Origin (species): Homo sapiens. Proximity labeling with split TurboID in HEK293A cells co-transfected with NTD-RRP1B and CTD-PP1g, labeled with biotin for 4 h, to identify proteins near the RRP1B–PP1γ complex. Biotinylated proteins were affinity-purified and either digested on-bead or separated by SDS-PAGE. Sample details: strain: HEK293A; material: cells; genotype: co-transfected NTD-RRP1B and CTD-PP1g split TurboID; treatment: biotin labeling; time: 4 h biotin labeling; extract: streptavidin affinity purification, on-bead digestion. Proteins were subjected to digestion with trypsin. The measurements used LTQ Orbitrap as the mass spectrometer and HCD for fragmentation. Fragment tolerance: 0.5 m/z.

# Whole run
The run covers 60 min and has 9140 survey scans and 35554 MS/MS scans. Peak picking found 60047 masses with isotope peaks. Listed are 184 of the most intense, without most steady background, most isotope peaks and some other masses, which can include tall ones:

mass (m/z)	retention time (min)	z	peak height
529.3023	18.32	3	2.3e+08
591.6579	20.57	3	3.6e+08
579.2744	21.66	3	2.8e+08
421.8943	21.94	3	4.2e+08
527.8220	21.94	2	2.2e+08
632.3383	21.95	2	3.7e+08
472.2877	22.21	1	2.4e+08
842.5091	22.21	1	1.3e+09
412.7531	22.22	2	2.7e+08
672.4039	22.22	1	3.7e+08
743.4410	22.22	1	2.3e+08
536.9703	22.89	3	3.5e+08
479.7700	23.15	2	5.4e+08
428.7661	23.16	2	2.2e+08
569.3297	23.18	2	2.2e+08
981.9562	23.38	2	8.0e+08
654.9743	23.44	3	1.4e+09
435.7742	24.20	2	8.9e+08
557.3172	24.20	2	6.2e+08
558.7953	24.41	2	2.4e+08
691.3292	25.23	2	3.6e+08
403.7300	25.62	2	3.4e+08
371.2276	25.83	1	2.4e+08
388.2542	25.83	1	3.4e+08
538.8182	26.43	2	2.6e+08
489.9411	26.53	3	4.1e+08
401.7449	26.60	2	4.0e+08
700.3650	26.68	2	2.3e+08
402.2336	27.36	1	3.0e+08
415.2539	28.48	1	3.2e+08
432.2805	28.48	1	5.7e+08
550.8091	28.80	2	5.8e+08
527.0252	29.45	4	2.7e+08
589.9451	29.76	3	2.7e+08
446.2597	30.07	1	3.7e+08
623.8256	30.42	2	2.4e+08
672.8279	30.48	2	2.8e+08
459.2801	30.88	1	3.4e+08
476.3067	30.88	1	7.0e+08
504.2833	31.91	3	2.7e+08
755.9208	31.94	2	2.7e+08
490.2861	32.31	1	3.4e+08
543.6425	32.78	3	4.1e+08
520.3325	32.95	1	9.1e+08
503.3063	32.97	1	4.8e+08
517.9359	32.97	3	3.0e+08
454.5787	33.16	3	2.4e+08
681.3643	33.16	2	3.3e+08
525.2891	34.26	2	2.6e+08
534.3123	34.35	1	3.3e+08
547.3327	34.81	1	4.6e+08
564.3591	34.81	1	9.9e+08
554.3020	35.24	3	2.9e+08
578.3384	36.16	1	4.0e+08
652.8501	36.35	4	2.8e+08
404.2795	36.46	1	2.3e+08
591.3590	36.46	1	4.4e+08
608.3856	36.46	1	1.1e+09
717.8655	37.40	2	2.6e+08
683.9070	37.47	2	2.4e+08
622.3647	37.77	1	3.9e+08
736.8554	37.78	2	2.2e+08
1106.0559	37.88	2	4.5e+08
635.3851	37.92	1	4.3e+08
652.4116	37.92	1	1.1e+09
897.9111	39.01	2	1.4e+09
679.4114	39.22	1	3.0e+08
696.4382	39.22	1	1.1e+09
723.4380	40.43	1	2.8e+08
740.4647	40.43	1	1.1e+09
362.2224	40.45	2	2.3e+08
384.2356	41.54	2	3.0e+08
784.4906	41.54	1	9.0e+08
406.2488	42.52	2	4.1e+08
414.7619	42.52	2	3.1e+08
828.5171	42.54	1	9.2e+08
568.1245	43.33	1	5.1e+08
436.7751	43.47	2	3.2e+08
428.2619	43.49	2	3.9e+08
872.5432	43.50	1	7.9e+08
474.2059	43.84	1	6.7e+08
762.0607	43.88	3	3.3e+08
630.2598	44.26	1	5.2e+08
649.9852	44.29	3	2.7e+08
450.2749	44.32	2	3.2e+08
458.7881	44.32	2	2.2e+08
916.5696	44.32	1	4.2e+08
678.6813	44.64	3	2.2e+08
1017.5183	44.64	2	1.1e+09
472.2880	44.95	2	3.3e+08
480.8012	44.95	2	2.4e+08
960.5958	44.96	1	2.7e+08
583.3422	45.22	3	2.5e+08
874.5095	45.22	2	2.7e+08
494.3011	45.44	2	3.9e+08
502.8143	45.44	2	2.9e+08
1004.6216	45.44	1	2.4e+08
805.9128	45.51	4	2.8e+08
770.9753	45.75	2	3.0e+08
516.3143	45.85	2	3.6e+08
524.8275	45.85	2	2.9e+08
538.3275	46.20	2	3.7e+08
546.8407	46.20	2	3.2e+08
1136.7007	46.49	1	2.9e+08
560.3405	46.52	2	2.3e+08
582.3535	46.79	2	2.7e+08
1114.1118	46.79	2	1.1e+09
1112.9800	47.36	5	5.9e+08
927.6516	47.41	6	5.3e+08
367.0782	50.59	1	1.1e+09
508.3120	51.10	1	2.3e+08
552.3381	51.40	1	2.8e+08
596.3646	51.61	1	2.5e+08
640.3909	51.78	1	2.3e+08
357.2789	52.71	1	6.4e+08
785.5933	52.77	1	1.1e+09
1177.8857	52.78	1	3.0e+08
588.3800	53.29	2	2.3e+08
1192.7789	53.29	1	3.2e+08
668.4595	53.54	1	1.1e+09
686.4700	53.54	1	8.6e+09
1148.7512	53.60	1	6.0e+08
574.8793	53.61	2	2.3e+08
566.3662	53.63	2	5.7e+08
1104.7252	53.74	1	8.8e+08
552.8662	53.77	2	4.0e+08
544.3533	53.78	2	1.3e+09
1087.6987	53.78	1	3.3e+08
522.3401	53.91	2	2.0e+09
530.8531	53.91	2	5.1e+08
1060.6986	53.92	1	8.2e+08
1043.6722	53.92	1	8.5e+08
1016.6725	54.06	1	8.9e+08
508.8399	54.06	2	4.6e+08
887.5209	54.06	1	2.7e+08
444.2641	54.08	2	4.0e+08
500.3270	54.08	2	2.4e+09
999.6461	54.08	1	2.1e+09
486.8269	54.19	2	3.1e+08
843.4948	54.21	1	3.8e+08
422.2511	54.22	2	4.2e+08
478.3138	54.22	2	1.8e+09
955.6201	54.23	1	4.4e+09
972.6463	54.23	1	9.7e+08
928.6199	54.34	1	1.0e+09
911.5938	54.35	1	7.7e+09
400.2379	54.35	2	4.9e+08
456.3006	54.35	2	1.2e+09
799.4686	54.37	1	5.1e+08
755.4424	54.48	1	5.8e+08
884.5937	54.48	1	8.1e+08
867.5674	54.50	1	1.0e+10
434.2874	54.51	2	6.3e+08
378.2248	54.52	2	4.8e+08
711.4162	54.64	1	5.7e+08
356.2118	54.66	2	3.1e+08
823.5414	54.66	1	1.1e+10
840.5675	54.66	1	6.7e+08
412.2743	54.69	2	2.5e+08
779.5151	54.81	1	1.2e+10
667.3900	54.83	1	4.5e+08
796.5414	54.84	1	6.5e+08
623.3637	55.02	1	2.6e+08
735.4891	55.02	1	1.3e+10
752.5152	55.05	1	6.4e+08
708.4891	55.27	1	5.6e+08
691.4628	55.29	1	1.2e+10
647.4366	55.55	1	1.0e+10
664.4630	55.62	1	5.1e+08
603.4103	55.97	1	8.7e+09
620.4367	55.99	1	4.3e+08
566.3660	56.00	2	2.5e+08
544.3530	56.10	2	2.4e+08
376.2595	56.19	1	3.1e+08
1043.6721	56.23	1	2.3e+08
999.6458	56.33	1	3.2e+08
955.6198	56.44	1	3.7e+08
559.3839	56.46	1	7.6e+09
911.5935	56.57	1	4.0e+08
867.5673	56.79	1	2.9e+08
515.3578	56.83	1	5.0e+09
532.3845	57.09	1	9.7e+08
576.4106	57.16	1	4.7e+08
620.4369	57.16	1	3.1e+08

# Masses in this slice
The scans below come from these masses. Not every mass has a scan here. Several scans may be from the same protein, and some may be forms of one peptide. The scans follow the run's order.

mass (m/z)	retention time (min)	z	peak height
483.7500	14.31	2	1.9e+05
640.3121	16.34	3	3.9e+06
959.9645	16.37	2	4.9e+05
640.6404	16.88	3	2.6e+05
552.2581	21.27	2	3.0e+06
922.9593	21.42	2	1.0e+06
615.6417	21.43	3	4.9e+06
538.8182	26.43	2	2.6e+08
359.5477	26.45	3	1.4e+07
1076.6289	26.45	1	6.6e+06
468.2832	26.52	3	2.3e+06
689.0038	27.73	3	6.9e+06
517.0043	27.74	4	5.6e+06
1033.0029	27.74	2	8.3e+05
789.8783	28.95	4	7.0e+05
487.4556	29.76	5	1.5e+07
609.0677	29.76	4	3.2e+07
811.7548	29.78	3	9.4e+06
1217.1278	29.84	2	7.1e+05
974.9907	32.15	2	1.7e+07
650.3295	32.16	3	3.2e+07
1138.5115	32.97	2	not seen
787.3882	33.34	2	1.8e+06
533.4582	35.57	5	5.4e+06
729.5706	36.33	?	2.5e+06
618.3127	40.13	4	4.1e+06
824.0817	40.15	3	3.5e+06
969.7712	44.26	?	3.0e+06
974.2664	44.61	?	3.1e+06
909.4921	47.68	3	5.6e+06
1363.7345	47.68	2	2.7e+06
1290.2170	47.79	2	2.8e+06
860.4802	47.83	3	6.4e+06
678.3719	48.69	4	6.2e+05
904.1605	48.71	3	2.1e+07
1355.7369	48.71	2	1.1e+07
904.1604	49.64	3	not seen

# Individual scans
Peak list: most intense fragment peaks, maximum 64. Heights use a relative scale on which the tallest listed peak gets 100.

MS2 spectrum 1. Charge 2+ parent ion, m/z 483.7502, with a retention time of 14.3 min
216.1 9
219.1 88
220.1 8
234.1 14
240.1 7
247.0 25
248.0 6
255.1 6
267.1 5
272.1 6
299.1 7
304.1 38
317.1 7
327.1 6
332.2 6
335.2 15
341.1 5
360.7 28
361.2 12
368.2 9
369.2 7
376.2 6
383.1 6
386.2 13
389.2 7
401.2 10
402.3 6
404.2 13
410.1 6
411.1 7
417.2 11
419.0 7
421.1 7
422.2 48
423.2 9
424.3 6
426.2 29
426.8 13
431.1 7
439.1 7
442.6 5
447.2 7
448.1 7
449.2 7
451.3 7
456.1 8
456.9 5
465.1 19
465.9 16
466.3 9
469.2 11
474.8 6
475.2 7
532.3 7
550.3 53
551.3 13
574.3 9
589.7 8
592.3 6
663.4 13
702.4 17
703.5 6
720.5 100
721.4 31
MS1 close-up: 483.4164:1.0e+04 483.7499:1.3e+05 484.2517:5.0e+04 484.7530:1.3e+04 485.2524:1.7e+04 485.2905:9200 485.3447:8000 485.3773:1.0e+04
Annotated peaks: 234.1 y2, 335.2 y3, 422.2 y4, 550.3 y5, 663.4 y6, 720.5 y7, 360.7 y7^2+, 426.2 y8^2+, 247.0 b2, 304.1 b3, 417.2 b4, 216.1 y2-H2O, 532.3 y5-H2O, 702.4 y7-H2O, 219.1 a2, 389.2 a4, 423.2 y4 13C, 551.3 y5 13C, 721.4 y7 13C
Candidates, best first:
* DMGIKSTSK | 0.99
Source protein: Methylcrotonoyl-CoA carboxylase subunit alpha, mitochondrial (MCCC1, Q96RQ3)

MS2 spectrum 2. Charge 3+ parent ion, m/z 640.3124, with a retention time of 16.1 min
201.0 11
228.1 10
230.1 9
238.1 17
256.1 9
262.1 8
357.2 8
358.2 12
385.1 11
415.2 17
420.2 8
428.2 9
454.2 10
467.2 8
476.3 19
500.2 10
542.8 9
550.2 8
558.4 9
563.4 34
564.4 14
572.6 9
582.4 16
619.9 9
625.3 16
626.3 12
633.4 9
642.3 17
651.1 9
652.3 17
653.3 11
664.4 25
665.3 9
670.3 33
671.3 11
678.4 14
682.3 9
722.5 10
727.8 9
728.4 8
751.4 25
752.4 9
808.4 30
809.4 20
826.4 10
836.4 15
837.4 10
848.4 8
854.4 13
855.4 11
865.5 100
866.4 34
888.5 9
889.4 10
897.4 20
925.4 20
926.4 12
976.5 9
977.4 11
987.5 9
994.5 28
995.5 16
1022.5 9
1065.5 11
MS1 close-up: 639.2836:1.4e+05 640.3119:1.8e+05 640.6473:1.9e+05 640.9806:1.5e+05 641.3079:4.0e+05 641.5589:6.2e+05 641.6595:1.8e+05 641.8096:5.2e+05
Annotated peaks: 476.3 y4, 563.4 y5, 664.4 y6, 751.4 y7, 808.4 y8, 865.5 y9, 994.5 y10, 1065.5 y11, 625.3 y13^2+, 415.2 b4, 670.3 b7, 854.4 b9, 925.4 b10, 722.5 b16^2+, 848.4 y9-NH3, 652.3 b7-H2O, 836.4 b9-H2O, 642.3 a7, 826.4 a9, 564.4 y5 13C, 665.3 y6 13C, 671.3 b7 13C, 752.4 y7 13C, 837.4 b9-H2O 13C, 866.4 y9 13C, 926.4 b10 13C, 995.5 y10 13C
Candidates, best first:
* GNSRPGTPSAEGGSTSSTLR | 0.99
Source protein: General transcription factor IIF subunit 1 (GTF2F1, P35269)

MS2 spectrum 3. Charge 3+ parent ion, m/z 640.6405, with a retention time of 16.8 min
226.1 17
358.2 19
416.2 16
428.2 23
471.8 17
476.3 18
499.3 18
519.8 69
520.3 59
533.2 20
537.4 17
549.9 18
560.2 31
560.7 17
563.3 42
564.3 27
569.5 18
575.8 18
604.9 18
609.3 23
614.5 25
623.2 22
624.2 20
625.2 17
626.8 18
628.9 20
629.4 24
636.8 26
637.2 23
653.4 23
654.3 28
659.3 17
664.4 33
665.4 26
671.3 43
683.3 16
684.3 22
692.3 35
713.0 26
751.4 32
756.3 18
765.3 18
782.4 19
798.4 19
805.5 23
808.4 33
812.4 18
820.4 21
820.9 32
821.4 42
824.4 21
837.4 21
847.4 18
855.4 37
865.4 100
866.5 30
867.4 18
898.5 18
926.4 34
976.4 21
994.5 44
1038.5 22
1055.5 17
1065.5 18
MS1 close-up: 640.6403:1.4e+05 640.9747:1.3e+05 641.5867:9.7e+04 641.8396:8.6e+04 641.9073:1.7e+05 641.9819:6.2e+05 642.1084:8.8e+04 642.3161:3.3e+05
Compared with scan 2, the neutral mass is about 0.98 Da heavier. The peaks in common include scan 2's y4, y5, y6, y7, y8, y9, y10 and y11.
Annotated peaks: 476.3 y4, 563.3 y5, 664.4 y6, 751.4 y7, 808.4 y8, 865.4 y9, 994.5 y10, 1065.5 y11, 533.2 y11^2+, 416.2 b4, 671.3 b7, 855.4 b9, 428.2 b9^2+, 926.4 b10, 1055.5 b11, 628.9 b14^2+, 847.4 y9-H2O, 654.3 b7-NH3, 837.4 b9-H2O, 866.5 y9 13C
Candidates, best first:
* GN(deam)SRPGTPSAEGGSTSSTLR | 0.60
* GNSR(cit)PGTPSAEGGSTSSTLR | 0.35
The doubt is over which residue is modified.
Source protein: General transcription factor IIF subunit 1 (GTF2F1, P35269)

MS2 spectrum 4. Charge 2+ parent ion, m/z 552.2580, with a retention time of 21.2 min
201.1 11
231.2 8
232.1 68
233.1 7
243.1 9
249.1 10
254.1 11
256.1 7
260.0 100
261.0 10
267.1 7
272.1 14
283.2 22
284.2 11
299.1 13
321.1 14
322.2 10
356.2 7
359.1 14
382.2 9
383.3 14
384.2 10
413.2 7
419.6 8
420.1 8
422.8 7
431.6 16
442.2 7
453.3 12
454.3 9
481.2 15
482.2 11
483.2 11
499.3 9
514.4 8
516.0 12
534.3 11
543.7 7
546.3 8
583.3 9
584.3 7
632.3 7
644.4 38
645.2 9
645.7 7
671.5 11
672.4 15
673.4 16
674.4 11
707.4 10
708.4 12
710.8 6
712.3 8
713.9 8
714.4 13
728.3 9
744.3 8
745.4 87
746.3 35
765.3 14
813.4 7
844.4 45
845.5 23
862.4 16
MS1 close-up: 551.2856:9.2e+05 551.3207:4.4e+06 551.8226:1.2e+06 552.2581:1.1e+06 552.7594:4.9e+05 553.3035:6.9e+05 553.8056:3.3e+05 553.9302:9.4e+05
Annotated peaks: -
Candidates, best first: none found

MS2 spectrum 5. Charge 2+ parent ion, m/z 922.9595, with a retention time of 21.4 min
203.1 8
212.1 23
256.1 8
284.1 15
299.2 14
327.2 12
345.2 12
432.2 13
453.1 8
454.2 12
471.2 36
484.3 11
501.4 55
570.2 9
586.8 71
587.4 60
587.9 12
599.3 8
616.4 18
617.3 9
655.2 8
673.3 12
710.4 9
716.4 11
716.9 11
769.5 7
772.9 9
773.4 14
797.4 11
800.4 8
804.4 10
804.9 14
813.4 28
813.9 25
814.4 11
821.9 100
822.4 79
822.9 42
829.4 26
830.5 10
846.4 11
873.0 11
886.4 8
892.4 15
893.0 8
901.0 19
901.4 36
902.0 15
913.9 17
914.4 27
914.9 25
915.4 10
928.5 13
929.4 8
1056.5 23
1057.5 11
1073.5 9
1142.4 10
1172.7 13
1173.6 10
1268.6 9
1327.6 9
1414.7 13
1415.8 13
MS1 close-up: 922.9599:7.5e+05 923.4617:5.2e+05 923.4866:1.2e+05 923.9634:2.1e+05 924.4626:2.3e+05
Annotated peaks: 616.4 y5, 846.4 y7, 1073.5 y9, 1172.7 y10, 586.8 y10^2+, 716.4 y13^2+, 773.4 y14^2+, 821.9 y15^2+, 203.1 b2, 673.3 b7, 1415.8 b14, 599.3 y5-NH3, 829.4 y7-NH3, 928.5 y8-NH3, 1056.5 y9-NH3, 1414.7 y13-NH3, 484.3 b5-NH3, 655.2 b7-H2O, 501.4 y4 or b5, 1327.6 b13-NH3 or y12-NH3, 913.9 precursor-H2O^2+, 617.3 y5 13C, 830.5 y7-NH3 13C, 929.4 y8-NH3 13C, 1057.5 y9-NH3 13C, 1173.6 y10 13C
Candidates, best first:
* TTPNSGDVQVTEDAVRR | 0.99
Source protein: General transcription factor IIF subunit 1 (GTF2F1, P35269)

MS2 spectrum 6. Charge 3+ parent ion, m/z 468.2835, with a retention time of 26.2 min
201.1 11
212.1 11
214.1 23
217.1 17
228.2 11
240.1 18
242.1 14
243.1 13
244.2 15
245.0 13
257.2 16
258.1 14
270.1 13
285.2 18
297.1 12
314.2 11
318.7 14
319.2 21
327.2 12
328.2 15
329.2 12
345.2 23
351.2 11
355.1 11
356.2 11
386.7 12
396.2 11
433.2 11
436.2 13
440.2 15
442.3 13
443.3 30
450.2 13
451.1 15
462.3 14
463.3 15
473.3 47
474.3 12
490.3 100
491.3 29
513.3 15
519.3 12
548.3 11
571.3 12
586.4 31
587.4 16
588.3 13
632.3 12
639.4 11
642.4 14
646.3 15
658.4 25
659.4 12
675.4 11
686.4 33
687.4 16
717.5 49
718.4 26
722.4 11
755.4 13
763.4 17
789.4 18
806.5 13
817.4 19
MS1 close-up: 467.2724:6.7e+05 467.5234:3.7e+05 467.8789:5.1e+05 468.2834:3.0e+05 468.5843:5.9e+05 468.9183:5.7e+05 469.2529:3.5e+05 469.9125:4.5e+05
Annotated peaks: 345.2 y3, 473.3 y4, 586.4 y5, 717.5 y6, 270.1 b2, 490.3 b4, 686.4 b6, 817.4 b7, 257.2 y2-NH3, 328.2 y3-NH3, 327.2 b3 or y3-H2O, 474.3 y4 13C, 491.3 b4 13C, 687.4 b6 13C, 718.4 y6 13C
Candidates, best first:
* RIGYPVMIKAVR | 0.99
Source protein: Methylcrotonoyl-CoA carboxylase subunit alpha, mitochondrial (MCCC1, Q96RQ3)

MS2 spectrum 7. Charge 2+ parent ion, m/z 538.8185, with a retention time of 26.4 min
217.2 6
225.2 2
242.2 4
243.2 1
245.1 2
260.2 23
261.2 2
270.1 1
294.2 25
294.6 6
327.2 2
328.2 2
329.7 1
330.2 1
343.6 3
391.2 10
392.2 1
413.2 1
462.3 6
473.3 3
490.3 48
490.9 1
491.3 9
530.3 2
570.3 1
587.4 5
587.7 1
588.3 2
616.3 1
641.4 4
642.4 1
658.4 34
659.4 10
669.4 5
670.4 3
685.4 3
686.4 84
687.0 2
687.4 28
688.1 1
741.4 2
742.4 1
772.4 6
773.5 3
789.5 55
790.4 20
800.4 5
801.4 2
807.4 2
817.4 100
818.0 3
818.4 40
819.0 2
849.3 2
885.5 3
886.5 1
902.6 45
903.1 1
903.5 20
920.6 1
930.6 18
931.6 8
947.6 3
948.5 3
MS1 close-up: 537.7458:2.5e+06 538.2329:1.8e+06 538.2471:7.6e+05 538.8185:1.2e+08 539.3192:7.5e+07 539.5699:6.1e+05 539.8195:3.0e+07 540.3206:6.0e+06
Compared with scan 6, the neutral mass is about 326.21 Da lighter. Recurring here: that scan's b6 and b7. Shifted by that mass: scan 6's y5 to 260.2 (y2 here), y6 to 391.2 (y3 here).
Annotated peaks: 260.2 y2, 391.2 y3, 490.3 y4, 686.4 b6, 817.4 b7, 930.6 b8, 669.4 b6-NH3, 800.4 b7-NH3, 462.3 a4, 294.2 y5^2+ or b5^2+, 789.5 a7 or y7-H2O, 902.6 a8 or y8-H2O, 392.2 y3 13C, 670.4 b6-NH3 13C, 801.4 b7-NH3 13C, 931.6 b8 13C
Candidates, best first:
* RIGYPVMIK | 0.99
Source protein: Methylcrotonoyl-CoA carboxylase subunit alpha, mitochondrial (MCCC1, Q96RQ3)

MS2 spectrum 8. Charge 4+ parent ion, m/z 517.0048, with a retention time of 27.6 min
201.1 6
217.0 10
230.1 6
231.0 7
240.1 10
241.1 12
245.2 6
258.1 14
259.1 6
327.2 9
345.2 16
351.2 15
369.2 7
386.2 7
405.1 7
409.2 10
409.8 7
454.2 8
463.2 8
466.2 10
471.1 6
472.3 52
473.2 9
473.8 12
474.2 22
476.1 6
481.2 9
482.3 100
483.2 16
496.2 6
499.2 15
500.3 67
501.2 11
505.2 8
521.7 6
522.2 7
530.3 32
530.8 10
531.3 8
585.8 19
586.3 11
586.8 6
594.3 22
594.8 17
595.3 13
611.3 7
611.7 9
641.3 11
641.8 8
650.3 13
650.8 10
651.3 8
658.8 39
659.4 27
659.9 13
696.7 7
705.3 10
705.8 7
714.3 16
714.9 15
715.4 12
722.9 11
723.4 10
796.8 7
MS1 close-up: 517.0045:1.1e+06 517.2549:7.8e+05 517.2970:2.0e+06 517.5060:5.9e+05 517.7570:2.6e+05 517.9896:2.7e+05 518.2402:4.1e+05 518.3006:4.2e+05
Annotated peaks: 659.4 y5, 409.2 y7^2+, 473.8 y8^2+, 530.3 y9^2+, 594.3 y10^2+, 658.8 y11^2+, 722.9 y12^2+, 482.3 y12^3+, 217.0 b2, 345.2 b3, 474.2 b4, 327.2 b3-H2O
Candidates, best first:
* SEQEFQEQLESARREAK | 0.99
Source protein: Methylcrotonoyl-CoA carboxylase subunit alpha, mitochondrial (MCCC1, Q96RQ3)

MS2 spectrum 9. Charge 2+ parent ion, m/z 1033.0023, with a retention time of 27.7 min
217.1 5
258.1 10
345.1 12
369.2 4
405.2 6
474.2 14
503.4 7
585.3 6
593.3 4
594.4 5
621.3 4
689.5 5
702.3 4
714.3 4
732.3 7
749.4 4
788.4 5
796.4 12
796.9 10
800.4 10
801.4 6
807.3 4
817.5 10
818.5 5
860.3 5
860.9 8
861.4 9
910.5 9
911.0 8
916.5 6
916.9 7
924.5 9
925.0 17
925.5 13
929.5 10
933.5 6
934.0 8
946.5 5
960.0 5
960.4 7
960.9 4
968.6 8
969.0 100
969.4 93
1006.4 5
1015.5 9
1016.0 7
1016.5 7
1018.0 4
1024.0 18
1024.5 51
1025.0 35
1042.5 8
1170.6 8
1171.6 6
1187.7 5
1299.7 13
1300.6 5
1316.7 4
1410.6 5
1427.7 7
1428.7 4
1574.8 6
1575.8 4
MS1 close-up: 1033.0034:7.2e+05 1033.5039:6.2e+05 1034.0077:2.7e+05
The same neutral mass as scan 8, at another charge and at about the same time. The peaks in common include scan 8's b2, b3, b4 and y10^2+.
Annotated peaks: 503.4 y4, 817.5 y7, 946.5 y8, 1187.7 y10, 594.4 y10^2+, 1316.7 y11, 796.4 y13^2+, 860.9 y14^2+, 925.0 y15^2+, 217.1 b2, 345.1 b3, 474.2 b4, 621.3 b5, 749.4 b6, 1006.4 b8, 924.5 b15^2+, 800.4 y7-NH3, 929.5 y8-NH3, 1042.5 y9-NH3, 1170.6 y10-NH3, 1299.7 y11-NH3, 1427.7 y12-NH3, 1574.8 y13-NH3, 732.3 b6-NH3, 860.3 b7-H2O, 861.4 b7-NH3, 593.3 a5, 1024.5 precursor-H2O^2+, 801.4 y7-NH3 13C, 818.5 y7 13C, 1171.6 y10-NH3 13C, 1300.6 y11-NH3 13C, 1428.7 y12-NH3 13C, 1575.8 y13-NH3 13C
Candidates, best first:
* SEQEFQEQLESARREAK | 0.99
Source protein: Methylcrotonoyl-CoA carboxylase subunit alpha, mitochondrial (MCCC1, Q96RQ3)

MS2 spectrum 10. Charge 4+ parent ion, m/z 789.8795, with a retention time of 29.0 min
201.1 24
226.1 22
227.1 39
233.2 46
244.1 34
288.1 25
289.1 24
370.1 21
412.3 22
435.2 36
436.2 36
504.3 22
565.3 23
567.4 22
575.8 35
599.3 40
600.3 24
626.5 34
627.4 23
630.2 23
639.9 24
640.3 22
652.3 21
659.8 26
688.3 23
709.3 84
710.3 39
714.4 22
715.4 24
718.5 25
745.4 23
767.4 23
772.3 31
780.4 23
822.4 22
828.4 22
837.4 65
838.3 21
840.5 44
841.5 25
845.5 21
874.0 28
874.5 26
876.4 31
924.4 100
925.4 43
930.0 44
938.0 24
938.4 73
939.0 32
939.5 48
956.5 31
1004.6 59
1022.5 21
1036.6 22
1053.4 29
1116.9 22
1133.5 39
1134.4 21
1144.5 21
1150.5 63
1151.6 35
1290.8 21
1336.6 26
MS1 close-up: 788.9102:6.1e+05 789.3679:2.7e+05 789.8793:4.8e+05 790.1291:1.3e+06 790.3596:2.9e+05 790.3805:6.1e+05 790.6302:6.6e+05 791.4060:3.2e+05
Annotated peaks: 289.1 y2, 436.2 y3, 565.3 y4, 652.3 y5, 709.3 y6, 780.4 y7, 837.4 y8, 924.4 y9, 1053.4 y10, 1150.5 y11, 575.8 y11^2+, 714.4 b6, 828.4 b7, 956.5 b8, 874.0 b14^2+, 939.0 b15^2+, 1116.9 b18^2+, 1133.5 y11-NH3, 599.3 b10^2+ or a5, 745.4 b18^3+ or b12^2+, 710.3 y6 13C, 838.3 y8 13C, 925.4 y9 13C, 1134.4 y11-NH3 13C, 1151.6 y11 13C
Candidates, best first:
* LERDLSNKKIYQEEEMPESGAGSEFNR | 0.99
Source protein: General transcription factor IIF subunit 1 (GTF2F1, P35269)

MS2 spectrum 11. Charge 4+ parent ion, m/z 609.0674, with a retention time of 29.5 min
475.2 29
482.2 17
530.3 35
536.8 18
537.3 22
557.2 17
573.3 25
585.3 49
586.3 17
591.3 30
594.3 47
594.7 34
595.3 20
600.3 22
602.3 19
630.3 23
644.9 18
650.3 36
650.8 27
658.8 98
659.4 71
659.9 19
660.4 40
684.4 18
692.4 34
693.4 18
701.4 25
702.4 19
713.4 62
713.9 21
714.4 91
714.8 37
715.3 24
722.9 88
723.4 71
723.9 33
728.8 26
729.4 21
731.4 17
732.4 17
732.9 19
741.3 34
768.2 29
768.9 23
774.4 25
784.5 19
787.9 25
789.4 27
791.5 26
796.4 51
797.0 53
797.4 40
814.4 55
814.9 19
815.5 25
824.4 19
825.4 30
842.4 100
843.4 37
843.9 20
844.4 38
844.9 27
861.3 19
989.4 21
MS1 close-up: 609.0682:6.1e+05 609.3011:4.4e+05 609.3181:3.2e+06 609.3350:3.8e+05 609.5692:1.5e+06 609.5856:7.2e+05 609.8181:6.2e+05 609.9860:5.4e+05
Against scan 8, this peptide measures about 368.25 Da heavier. Recurring here: scan 8's y5, y10^2+, y11^2+ and y12^2+. Moved by the same mass: that scan's b2 to 585.3 (b5 here), b3 to 713.4 (b6 here), b4 to 842.4 (b7 here).
Annotated peaks: 659.4 y5, 594.3 y10^2+, 658.8 y11^2+, 722.9 y12^2+, 796.4 y13^2+, 741.3 y18^3+, 585.3 b5, 713.4 b6, 842.4 b7, 824.4 b7-H2O, 989.4 b8 or y16^2+, 586.3 b5 13C, 843.4 b7 13C
Candidates, best first:
* IVRSEQEFQEQLESARREAK | 0.99
Source protein: Methylcrotonoyl-CoA carboxylase subunit alpha, mitochondrial (MCCC1, Q96RQ3)

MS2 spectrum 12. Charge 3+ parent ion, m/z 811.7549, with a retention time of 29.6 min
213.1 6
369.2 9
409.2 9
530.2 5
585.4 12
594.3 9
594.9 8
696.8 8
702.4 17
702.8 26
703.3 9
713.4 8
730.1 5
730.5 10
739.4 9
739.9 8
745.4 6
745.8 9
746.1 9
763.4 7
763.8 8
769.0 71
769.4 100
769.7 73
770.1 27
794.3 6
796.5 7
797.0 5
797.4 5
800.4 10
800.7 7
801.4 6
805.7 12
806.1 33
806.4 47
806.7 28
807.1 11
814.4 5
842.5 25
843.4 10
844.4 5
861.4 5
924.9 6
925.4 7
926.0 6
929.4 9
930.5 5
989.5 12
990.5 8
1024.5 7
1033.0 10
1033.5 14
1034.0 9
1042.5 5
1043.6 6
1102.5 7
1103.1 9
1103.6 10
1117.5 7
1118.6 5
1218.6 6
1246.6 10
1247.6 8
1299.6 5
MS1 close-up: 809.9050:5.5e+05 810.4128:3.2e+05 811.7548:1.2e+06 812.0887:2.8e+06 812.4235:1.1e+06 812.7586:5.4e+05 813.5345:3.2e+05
Same neutral mass as scan 11, in a different charge state and at about the same time. Shared peaks include that scan's b5, b6, b7, y10^2+ and y13^2+.
Annotated peaks: 730.5 y6, 409.2 y7^2+, 530.2 y9^2+, 594.3 y10^2+, 796.5 y13^2+, 924.9 y15^2+, 1033.0 y17^2+, 213.1 b2, 369.2 b3, 585.4 b5, 713.4 b6, 842.5 b7, 1117.5 b9, 1246.6 b10, 739.4 b18^3+, 929.4 y8-NH3, 1042.5 y9-NH3, 989.5 b8 or y16^2+, 806.1 precursor-H2O^3+, 843.4 b7 13C, 930.5 y8-NH3 13C, 1118.6 b9 13C, 1247.6 b10 13C
Candidates, best first:
* IVRSEQEFQEQLESARREAK | 0.99
Source protein: Methylcrotonoyl-CoA carboxylase subunit alpha, mitochondrial (MCCC1, Q96RQ3)

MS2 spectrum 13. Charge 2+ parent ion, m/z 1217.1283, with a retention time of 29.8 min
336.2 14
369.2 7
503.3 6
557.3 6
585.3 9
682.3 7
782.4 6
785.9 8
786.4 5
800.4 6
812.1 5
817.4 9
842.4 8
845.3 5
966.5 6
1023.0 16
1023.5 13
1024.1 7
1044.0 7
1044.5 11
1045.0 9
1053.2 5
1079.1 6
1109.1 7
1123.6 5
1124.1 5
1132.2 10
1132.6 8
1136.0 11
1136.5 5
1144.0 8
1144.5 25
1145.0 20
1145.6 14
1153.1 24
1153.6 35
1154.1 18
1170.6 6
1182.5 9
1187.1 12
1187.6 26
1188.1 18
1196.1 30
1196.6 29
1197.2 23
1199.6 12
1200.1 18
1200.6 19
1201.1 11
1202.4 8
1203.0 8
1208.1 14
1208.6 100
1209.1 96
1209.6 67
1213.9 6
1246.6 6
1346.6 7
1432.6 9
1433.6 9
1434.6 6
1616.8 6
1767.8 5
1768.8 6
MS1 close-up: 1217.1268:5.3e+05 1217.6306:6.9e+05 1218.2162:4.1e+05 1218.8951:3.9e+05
The same neutral mass as scan 12, in a different charge state and at about the same time. Shared peaks include that scan's b3, b5, b7 and b10.
Annotated peaks: 503.3 y4, 817.4 y7, 1187.6 y10, 369.2 b3, 585.3 b5, 842.4 b7, 1246.6 b10, 1616.8 b13, 1044.0 b17^2+, 1144.0 b19^2+, 800.4 y7-NH3, 1170.6 y10-NH3, 557.3 a5, 1346.6 a11, 1208.6 precursor-H2O^2+
Candidates, best first:
* IVRSEQEFQEQLESARREAK | 0.90
Source protein: Methylcrotonoyl-CoA carboxylase subunit alpha, mitochondrial (MCCC1, Q96RQ3)

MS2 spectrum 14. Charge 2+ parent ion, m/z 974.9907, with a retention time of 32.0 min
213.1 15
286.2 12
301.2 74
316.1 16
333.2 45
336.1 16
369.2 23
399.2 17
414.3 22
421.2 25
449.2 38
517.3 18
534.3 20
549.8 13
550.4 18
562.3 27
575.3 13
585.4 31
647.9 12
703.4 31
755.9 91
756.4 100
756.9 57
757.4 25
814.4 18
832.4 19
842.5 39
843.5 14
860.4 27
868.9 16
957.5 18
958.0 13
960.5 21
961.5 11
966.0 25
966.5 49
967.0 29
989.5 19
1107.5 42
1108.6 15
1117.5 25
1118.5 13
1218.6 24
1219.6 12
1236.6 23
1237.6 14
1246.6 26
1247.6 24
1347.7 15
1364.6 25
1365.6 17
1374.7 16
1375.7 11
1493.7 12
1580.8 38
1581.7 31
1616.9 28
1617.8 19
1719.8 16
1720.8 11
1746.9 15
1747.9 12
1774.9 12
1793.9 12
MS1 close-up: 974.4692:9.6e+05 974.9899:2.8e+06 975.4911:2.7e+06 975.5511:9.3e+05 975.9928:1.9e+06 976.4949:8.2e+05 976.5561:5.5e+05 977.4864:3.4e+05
Against scan 13, the neutral mass is about 484.28 Da lighter. The peaks in common include scan 13's b3, b5, b7, b10 and b13. Shifted by that mass: scan 13's y7 to 333.2 (y3 here), y10 to 703.4 (y6 here).
Annotated peaks: 333.2 y3, 575.3 y5, 703.4 y6, 832.4 y7, 960.5 y8, 1107.5 y9, 1236.6 y10, 1364.6 y11, 1493.7 y12, 1580.8 y13, 868.9 y14^2+, 213.1 b2, 369.2 b3, 585.4 b5, 842.5 b7, 989.5 b8, 1117.5 b9, 1246.6 b10, 1374.7 b11, 1616.9 b13, 1774.9 b15, 316.1 y3-NH3, 1347.7 y11-NH3, 1719.8 y14-NH3, 1746.9 a15, 814.4 a7 or y7-H2O, 1218.6 y10-H2O or a10, 966.0 precursor-H2O^2+, 843.5 b7 13C, 961.5 y8 13C, 1108.6 y9 13C, 1118.5 b9 13C, 1237.6 y10 13C, 1247.6 b10 13C, 1365.6 y11 13C, 1375.7 b11 13C, 1581.7 y13 13C, 1617.8 b13 13C, 1720.8 y14-NH3 13C
Candidates, best first:
* IVRSEQEFQEQLESAR | 0.99
Source protein: Methylcrotonoyl-CoA carboxylase subunit alpha, mitochondrial (MCCC1, Q96RQ3)

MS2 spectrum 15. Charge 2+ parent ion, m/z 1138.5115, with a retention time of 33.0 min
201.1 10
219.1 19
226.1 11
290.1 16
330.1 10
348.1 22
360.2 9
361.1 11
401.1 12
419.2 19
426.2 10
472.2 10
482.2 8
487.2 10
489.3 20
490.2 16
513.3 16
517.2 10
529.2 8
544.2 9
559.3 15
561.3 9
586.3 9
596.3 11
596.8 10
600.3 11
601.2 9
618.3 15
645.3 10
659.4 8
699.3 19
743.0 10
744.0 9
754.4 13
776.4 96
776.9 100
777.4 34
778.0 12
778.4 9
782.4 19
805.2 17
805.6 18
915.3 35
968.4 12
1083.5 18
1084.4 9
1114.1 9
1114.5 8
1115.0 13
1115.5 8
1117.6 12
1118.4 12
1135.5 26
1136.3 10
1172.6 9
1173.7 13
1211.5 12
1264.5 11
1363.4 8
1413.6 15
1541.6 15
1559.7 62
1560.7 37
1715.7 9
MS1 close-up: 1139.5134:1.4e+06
Annotated peaks: 915.3 y8, 1135.5 y10, 1264.5 y11, 1363.4 y12, 1559.7 y14, 1715.7 y16, 201.1 b2, 348.1 b3, 419.2 b4, 490.2 b5, 561.3 b6, 618.3 b7, 1541.6 y14-H2O, 330.1 b3-H2O, 401.1 b4-H2O, 472.2 b5-H2O, 600.3 b7-H2O, 699.3 b8-H2O, 1560.7 y14 13C
Candidates, best first:
* SIM(ox)AAAGVPVVEGYHGEDQSDQ | 0.99
Source protein: Methylcrotonoyl-CoA carboxylase subunit alpha, mitochondrial (MCCC1, Q96RQ3)

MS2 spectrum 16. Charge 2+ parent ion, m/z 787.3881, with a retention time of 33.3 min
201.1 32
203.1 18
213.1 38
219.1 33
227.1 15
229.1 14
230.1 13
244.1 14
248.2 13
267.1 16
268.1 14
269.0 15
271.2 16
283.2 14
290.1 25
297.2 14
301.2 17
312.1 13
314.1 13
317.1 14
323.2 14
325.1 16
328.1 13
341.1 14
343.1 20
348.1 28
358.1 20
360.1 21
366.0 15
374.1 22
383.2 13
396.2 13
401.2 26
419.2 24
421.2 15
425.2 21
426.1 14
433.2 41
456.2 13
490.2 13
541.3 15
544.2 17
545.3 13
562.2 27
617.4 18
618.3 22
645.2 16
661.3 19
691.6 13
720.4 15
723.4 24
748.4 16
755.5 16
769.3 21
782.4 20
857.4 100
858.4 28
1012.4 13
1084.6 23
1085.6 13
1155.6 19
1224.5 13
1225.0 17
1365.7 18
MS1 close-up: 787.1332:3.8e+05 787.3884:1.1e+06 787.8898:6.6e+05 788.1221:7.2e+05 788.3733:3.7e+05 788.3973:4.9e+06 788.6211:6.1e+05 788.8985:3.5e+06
Relative to scan 15, this peptide measures about 702.25 Da lighter. Recurring here: that scan's b2, b3, b4, b5 and b7. Moved by the same mass: that scan's y8 to 213.1 (y2 here), y10 to 433.2 (y4 here), y11 to 562.2 (y5 here), y12 to 661.3 (y6 here), y14 to 857.4 (y8 here).
Annotated peaks: 213.1 y2, 433.2 y4, 562.2 y5, 661.3 y6, 857.4 y8, 1084.6 y11, 1155.6 y12, 201.1 b2, 348.1 b3, 419.2 b4, 490.2 b5, 618.3 b7, 1012.4 b11, 358.1 y3-H2O, 401.2 b4-H2O, 544.2 y5-H2O or b6-NH3, 858.4 y8 13C, 1085.6 y11 13C
Candidates, best first:
* SIM(ox)AAAGVPVVEGYHG | 0.99
Source protein: Methylcrotonoyl-CoA carboxylase subunit alpha, mitochondrial (MCCC1, Q96RQ3)

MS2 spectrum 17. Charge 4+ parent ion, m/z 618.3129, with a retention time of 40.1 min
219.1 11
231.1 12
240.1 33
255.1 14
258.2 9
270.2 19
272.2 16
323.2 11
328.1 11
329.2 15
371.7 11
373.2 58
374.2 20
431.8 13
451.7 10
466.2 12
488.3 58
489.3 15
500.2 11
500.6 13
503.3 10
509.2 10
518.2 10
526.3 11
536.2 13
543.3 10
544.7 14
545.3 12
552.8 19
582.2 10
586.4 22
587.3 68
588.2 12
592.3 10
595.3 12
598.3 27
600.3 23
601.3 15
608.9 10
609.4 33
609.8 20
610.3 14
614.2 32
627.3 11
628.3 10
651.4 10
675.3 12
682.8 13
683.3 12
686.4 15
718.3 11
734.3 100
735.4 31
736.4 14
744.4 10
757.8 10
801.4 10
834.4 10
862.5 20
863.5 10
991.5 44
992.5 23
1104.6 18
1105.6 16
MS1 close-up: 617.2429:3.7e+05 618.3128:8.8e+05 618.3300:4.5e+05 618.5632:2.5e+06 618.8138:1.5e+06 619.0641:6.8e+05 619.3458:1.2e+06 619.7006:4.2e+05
Annotated peaks: 272.2 y2, 373.2 y3, 488.3 y4, 587.3 y5, 734.3 y6, 862.5 y7, 431.8 y7^2+, 991.5 y8, 1104.6 y9, 552.8 y9^2+, 609.4 y10^2+, 682.8 y11^2+, 718.3 y12^2+, 329.2 b3, 627.3 b11^2+, 255.1 y2-NH3, 526.3 b5-H2O, 614.2 precursor-H2O^4+, 374.2 y3 13C, 489.3 y4 13C, 588.2 y5 13C, 735.4 y6 13C, 863.5 y7 13C, 992.5 y8 13C, 1105.6 y9 13C
Candidates, best first:
* EAKKSFNDDAM(ox)LIEKFVDTPR | 0.99
Source protein: Methylcrotonoyl-CoA carboxylase subunit alpha, mitochondrial (MCCC1, Q96RQ3)

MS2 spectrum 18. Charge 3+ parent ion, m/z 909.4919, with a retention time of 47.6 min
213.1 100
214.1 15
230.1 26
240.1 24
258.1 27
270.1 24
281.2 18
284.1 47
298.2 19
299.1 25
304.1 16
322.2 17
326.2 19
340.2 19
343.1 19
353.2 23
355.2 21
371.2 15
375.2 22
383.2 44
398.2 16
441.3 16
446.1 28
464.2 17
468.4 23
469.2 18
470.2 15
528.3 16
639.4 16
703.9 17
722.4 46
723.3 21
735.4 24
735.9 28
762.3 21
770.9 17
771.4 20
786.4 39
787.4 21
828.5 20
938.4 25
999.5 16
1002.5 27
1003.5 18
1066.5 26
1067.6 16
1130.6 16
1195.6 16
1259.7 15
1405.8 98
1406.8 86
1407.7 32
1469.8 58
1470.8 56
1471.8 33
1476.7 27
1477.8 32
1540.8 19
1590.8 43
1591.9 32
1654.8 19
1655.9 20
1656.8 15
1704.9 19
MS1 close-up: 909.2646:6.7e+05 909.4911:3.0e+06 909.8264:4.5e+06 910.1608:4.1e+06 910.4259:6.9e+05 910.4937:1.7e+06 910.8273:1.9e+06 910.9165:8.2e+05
Annotated peaks: 322.2 y2, 469.2 y3, 639.4 y5, 786.4 y6, 1002.5 y8, 1130.6 y9, 1259.7 y10, 1469.8 y12, 735.4 y12^2+, 1540.8 y13, 771.4 y13^2+, 1654.8 y14, 999.5 y18^2+, 213.1 b2, 326.2 b3, 383.2 b4, 304.1 y2-H2O, 298.2 a3, 355.2 a4, 468.4 a5, 787.4 y6 13C, 1003.5 y8 13C, 1470.8 y12 13C, 1655.9 y14 13C
Candidates, best first:
* LVLGLSFSAALNAPIEKTDFGIFRM(ox) | 0.99
Source protein: Methylcrotonoyl-CoA carboxylase beta chain, mitochondrial (MCCC2, Q9HCC0)

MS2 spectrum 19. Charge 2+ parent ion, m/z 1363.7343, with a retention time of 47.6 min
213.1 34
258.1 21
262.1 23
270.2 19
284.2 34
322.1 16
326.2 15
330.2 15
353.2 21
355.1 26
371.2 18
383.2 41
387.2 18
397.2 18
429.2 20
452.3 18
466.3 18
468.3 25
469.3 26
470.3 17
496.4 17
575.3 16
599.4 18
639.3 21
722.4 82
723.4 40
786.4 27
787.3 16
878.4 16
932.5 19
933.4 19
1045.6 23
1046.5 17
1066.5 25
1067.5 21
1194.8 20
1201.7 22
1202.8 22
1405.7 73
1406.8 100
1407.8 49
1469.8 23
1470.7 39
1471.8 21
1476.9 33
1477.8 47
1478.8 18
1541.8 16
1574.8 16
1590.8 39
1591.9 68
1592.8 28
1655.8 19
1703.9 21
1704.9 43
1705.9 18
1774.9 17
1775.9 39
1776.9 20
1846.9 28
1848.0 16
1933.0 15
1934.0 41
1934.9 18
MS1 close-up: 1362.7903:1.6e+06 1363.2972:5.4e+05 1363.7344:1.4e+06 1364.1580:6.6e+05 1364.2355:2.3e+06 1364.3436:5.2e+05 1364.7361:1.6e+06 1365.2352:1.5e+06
Same neutral mass as scan 18, in a different charge state and at about the same time. Recurring here: that scan's b2, b3, b4, y2, y3, y5, y6 and y12.
Annotated peaks: 322.1 y2, 469.3 y3, 639.3 y5, 786.4 y6, 1469.8 y12, 213.1 b2, 326.2 b3, 383.2 b4, 496.4 b5, 452.3 y3-NH3, 468.3 a5, 787.3 y6 13C
Candidates, best first:
* LVLGLSFSAALNAPIEKTDFGIFRM(ox) | 0.90
Source protein: Methylcrotonoyl-CoA carboxylase beta chain, mitochondrial (MCCC2, Q9HCC0)

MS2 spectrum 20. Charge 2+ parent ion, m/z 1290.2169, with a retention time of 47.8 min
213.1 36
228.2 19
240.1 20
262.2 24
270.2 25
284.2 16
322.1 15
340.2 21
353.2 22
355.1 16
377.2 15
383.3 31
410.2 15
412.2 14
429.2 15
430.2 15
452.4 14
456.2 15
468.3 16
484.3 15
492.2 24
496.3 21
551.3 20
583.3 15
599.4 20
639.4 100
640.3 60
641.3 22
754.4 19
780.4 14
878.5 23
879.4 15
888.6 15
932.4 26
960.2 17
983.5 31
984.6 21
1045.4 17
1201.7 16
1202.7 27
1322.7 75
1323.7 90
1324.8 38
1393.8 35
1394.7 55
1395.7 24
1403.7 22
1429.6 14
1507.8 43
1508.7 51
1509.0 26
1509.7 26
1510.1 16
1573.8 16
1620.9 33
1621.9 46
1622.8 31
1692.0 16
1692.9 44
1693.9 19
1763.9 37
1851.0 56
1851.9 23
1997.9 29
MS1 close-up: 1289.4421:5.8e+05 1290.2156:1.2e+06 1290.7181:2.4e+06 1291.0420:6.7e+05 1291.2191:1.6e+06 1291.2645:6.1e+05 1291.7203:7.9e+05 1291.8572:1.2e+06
Relative to scan 18, the neutral mass is about 147.03 Da lighter. Shared peaks include that scan's b2 and b4. Shifted by that mass: scan 18's y3 to 322.1 (y2 here), y5 to 492.2 (y4 here), y6 to 639.4 (y5 here), y9 to 983.5 (y8 here), y12 to 1322.7 (y11 here).
Annotated peaks: 322.1 y2, 492.2 y4, 639.4 y5, 754.4 y6, 983.5 y8, 1322.7 y11, 1393.8 y12, 1507.8 y13, 1620.9 y14, 1692.0 y15, 213.1 b2, 383.3 b4, 496.3 b5, 583.3 b6, 888.6 b9, 468.3 a5, 984.6 y8 13C
Candidates, best first:
* LVLGLSFSAALNAPIEKTDFGIFR | 0.99
Source protein: Methylcrotonoyl-CoA carboxylase beta chain, mitochondrial (MCCC2, Q9HCC0)

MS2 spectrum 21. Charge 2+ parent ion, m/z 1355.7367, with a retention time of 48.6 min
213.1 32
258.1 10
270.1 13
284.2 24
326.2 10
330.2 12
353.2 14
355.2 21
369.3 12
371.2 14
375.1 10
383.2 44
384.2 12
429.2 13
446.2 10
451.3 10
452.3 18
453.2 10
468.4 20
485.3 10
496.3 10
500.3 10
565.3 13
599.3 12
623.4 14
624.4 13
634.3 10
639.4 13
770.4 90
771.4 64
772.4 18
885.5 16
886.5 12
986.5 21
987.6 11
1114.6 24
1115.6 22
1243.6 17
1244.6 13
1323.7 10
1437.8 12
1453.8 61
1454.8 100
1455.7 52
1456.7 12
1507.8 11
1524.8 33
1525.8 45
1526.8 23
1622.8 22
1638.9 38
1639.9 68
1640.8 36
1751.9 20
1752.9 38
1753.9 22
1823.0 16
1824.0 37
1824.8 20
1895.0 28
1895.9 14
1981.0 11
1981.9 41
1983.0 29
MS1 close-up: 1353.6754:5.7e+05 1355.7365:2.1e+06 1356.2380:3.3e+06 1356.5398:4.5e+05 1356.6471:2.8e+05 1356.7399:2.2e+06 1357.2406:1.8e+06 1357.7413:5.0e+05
Relative to scan 18, the neutral mass is about 16.00 Da lighter. Recurring here: scan 18's b2, b3 and b4. Shifted by that mass: scan 18's y3 to 453.2, y5 to 623.4, y6 to 770.4, y8 to 986.5, y9 to 1114.6.
Annotated peaks: 453.2 y3, 623.4 y5, 770.4 y6, 885.5 y7, 986.5 y8, 1114.6 y9, 1243.6 y10, 1453.8 y12, 1524.8 y13, 1638.9 y14, 1751.9 y15, 1823.0 y16, 1981.0 y18, 213.1 b2, 326.2 b3, 383.2 b4, 496.3 b5, 1507.8 y13-NH3, 565.3 b6-H2O, 355.2 a4, 468.4 a5, 384.2 b4 13C, 987.6 y8 13C, 1244.6 y10 13C
Candidates, best first:
* LVLGLSFSAALNAPIEKTDFGIFRM | 0.99
Source protein: Methylcrotonoyl-CoA carboxylase beta chain, mitochondrial (MCCC2, Q9HCC0)

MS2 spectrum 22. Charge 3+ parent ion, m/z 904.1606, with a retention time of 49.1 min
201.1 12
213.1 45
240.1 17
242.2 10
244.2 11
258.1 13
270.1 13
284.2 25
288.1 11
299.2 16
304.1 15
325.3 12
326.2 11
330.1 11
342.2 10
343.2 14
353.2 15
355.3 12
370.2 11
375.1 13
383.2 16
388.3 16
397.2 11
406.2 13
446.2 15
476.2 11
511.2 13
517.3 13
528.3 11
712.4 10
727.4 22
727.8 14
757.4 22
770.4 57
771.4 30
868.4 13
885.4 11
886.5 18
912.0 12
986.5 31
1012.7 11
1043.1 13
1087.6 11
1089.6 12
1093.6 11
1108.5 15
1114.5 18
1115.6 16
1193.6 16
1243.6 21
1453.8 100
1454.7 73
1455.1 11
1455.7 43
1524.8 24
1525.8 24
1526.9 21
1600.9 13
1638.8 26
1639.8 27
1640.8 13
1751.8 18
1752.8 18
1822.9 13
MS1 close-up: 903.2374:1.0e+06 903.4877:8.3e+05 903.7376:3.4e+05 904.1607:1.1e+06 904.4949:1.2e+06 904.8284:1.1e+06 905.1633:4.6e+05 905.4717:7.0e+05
The same neutral mass as scan 21, in a different charge state and at about the same time. Recurring here: scan 21's y8, y9, y10, y12, y13, y14, y15 and y16.
Annotated peaks: 770.4 y6, 885.4 y7, 986.5 y8, 1114.5 y9, 1243.6 y10, 1453.8 y12, 727.4 y12^2+, 1524.8 y13, 1638.8 y14, 1751.8 y15, 1822.9 y16, 912.0 y16^2+, 1108.5 y20^2+, 213.1 b2, 383.2 b4, 288.1 y2-H2O, 868.4 y7-NH3, 712.4 b7-H2O, 355.3 a4, 771.4 y6 13C, 1454.7 y12 13C, 1525.8 y13 13C, 1639.8 y14 13C, 1752.8 y15 13C
Candidates, best first:
* LVLGLSFSAALNAPIEKTDFGIFRM | 0.99
Source protein: Methylcrotonoyl-CoA carboxylase beta chain, mitochondrial (MCCC2, Q9HCC0)

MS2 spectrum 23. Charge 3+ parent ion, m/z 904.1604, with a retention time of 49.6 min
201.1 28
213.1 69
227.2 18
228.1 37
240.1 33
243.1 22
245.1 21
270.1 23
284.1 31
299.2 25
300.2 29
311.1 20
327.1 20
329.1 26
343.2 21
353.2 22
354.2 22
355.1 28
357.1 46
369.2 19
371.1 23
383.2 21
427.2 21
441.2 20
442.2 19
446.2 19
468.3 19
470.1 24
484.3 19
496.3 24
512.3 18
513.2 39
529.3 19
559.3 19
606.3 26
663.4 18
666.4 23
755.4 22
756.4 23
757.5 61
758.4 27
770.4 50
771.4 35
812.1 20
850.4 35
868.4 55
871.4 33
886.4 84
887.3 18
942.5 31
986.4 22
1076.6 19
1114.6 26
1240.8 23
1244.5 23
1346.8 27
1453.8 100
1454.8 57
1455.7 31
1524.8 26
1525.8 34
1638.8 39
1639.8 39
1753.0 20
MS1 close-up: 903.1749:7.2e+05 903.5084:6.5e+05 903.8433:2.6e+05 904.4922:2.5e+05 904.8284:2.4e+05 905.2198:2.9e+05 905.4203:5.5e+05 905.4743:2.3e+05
The same neutral mass as scan 21, in a different charge state. Recurring here: that scan's b4, b5, y6, y8, y9, y12, y13 and y14.
Annotated peaks: 227.2 y3^2+, 770.4 y6, 986.4 y8, 1114.6 y9, 1453.8 y12, 1524.8 y13, 1638.8 y14, 213.1 b2, 383.2 b4, 496.3 b5, 606.3 y5-NH3, 468.3 a5, 1454.8 y12 13C, 1639.8 y14 13C
Candidates, best first:
* LVLGLSFSAALNAPIEKTDFGIFRM | 0.90
Source protein: Methylcrotonoyl-CoA carboxylase beta chain, mitochondrial (MCCC2, Q9HCC0)

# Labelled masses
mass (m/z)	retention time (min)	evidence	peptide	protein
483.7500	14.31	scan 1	DMGIKSTSK	MCCC1
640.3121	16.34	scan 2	GNSRPGTPSAEGGSTSSTLR	GTF2F1
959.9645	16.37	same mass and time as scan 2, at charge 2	GNSRPGTPSAEGGSTSSTLR	GTF2F1
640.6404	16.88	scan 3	GN(deam)SRPGTPSAEGGSTSSTLR (site uncertain)	GTF2F1
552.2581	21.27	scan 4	not assigned	-
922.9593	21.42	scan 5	TTPNSGDVQVTEDAVRR	GTF2F1
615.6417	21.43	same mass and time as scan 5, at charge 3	TTPNSGDVQVTEDAVRR	GTF2F1
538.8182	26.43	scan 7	RIGYPVMIK	MCCC1
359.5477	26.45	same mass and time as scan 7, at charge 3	RIGYPVMIK	MCCC1
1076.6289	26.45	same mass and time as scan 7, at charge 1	RIGYPVMIK	MCCC1
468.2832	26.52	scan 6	RIGYPVMIKAVR	MCCC1
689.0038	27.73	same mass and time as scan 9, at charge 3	SEQEFQEQLESARREAK	MCCC1
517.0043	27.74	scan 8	SEQEFQEQLESARREAK	MCCC1
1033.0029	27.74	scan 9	SEQEFQEQLESARREAK	MCCC1
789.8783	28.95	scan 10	LERDLSNKKIYQEEEMPESGAGSEFNR	GTF2F1
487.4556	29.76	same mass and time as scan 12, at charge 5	IVRSEQEFQEQLESARREAK	MCCC1
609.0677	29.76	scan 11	IVRSEQEFQEQLESARREAK	MCCC1
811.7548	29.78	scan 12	IVRSEQEFQEQLESARREAK	MCCC1
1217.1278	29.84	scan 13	IVRSEQEFQEQLESARREAK	MCCC1
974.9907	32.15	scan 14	IVRSEQEFQEQLESAR	MCCC1
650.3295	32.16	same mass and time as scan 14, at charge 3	IVRSEQEFQEQLESAR	MCCC1
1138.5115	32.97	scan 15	SIM(ox)AAAGVPVVEGYHGEDQSDQ	MCCC1
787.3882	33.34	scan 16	SIM(ox)AAAGVPVVEGYHG	MCCC1
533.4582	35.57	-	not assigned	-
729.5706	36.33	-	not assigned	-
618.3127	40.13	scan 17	EAKKSFNDDAM(ox)LIEKFVDTPR	MCCC1
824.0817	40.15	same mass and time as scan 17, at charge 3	EAKKSFNDDAM(ox)LIEKFVDTPR	MCCC1
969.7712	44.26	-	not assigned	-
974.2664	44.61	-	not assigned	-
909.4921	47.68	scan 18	LVLGLSFSAALNAPIEKTDFGIFRM(ox)	MCCC2
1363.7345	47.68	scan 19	LVLGLSFSAALNAPIEKTDFGIFRM(ox)	MCCC2
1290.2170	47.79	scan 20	LVLGLSFSAALNAPIEKTDFGIFR	MCCC2
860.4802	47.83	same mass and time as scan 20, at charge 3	LVLGLSFSAALNAPIEKTDFGIFR	MCCC2
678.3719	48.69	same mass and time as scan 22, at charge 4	LVLGLSFSAALNAPIEKTDFGIFRM	MCCC2
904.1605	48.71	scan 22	LVLGLSFSAALNAPIEKTDFGIFRM	MCCC2
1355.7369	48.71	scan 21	LVLGLSFSAALNAPIEKTDFGIFRM	MCCC2
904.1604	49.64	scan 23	LVLGLSFSAALNAPIEKTDFGIFRM	MCCC2

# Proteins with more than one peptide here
- Scans 1, 6, 7, 8, 9, 11, 12, 13, 14, 15, 16 and 17: 9 peptides of Methylcrotonoyl-CoA carboxylase subunit alpha, mitochondrial (MCCC1, Q96RQ3). These scans cover residues 159-189, 197-208 and 217-254 of its 725 residues.
- Scans 2, 3, 5 and 10: 3 peptides of General transcription factor IIF subunit 1 (GTF2F1, P35269). These scans cover residues 47-73, 383-402 and 445-461 of its 517 residues.
- Scans 18, 19, 20, 21, 22 and 23: 2 peptides of Methylcrotonoyl-CoA carboxylase beta chain, mitochondrial (MCCC2, Q9HCC0). These scans cover residues 539-563 of its 563 residues.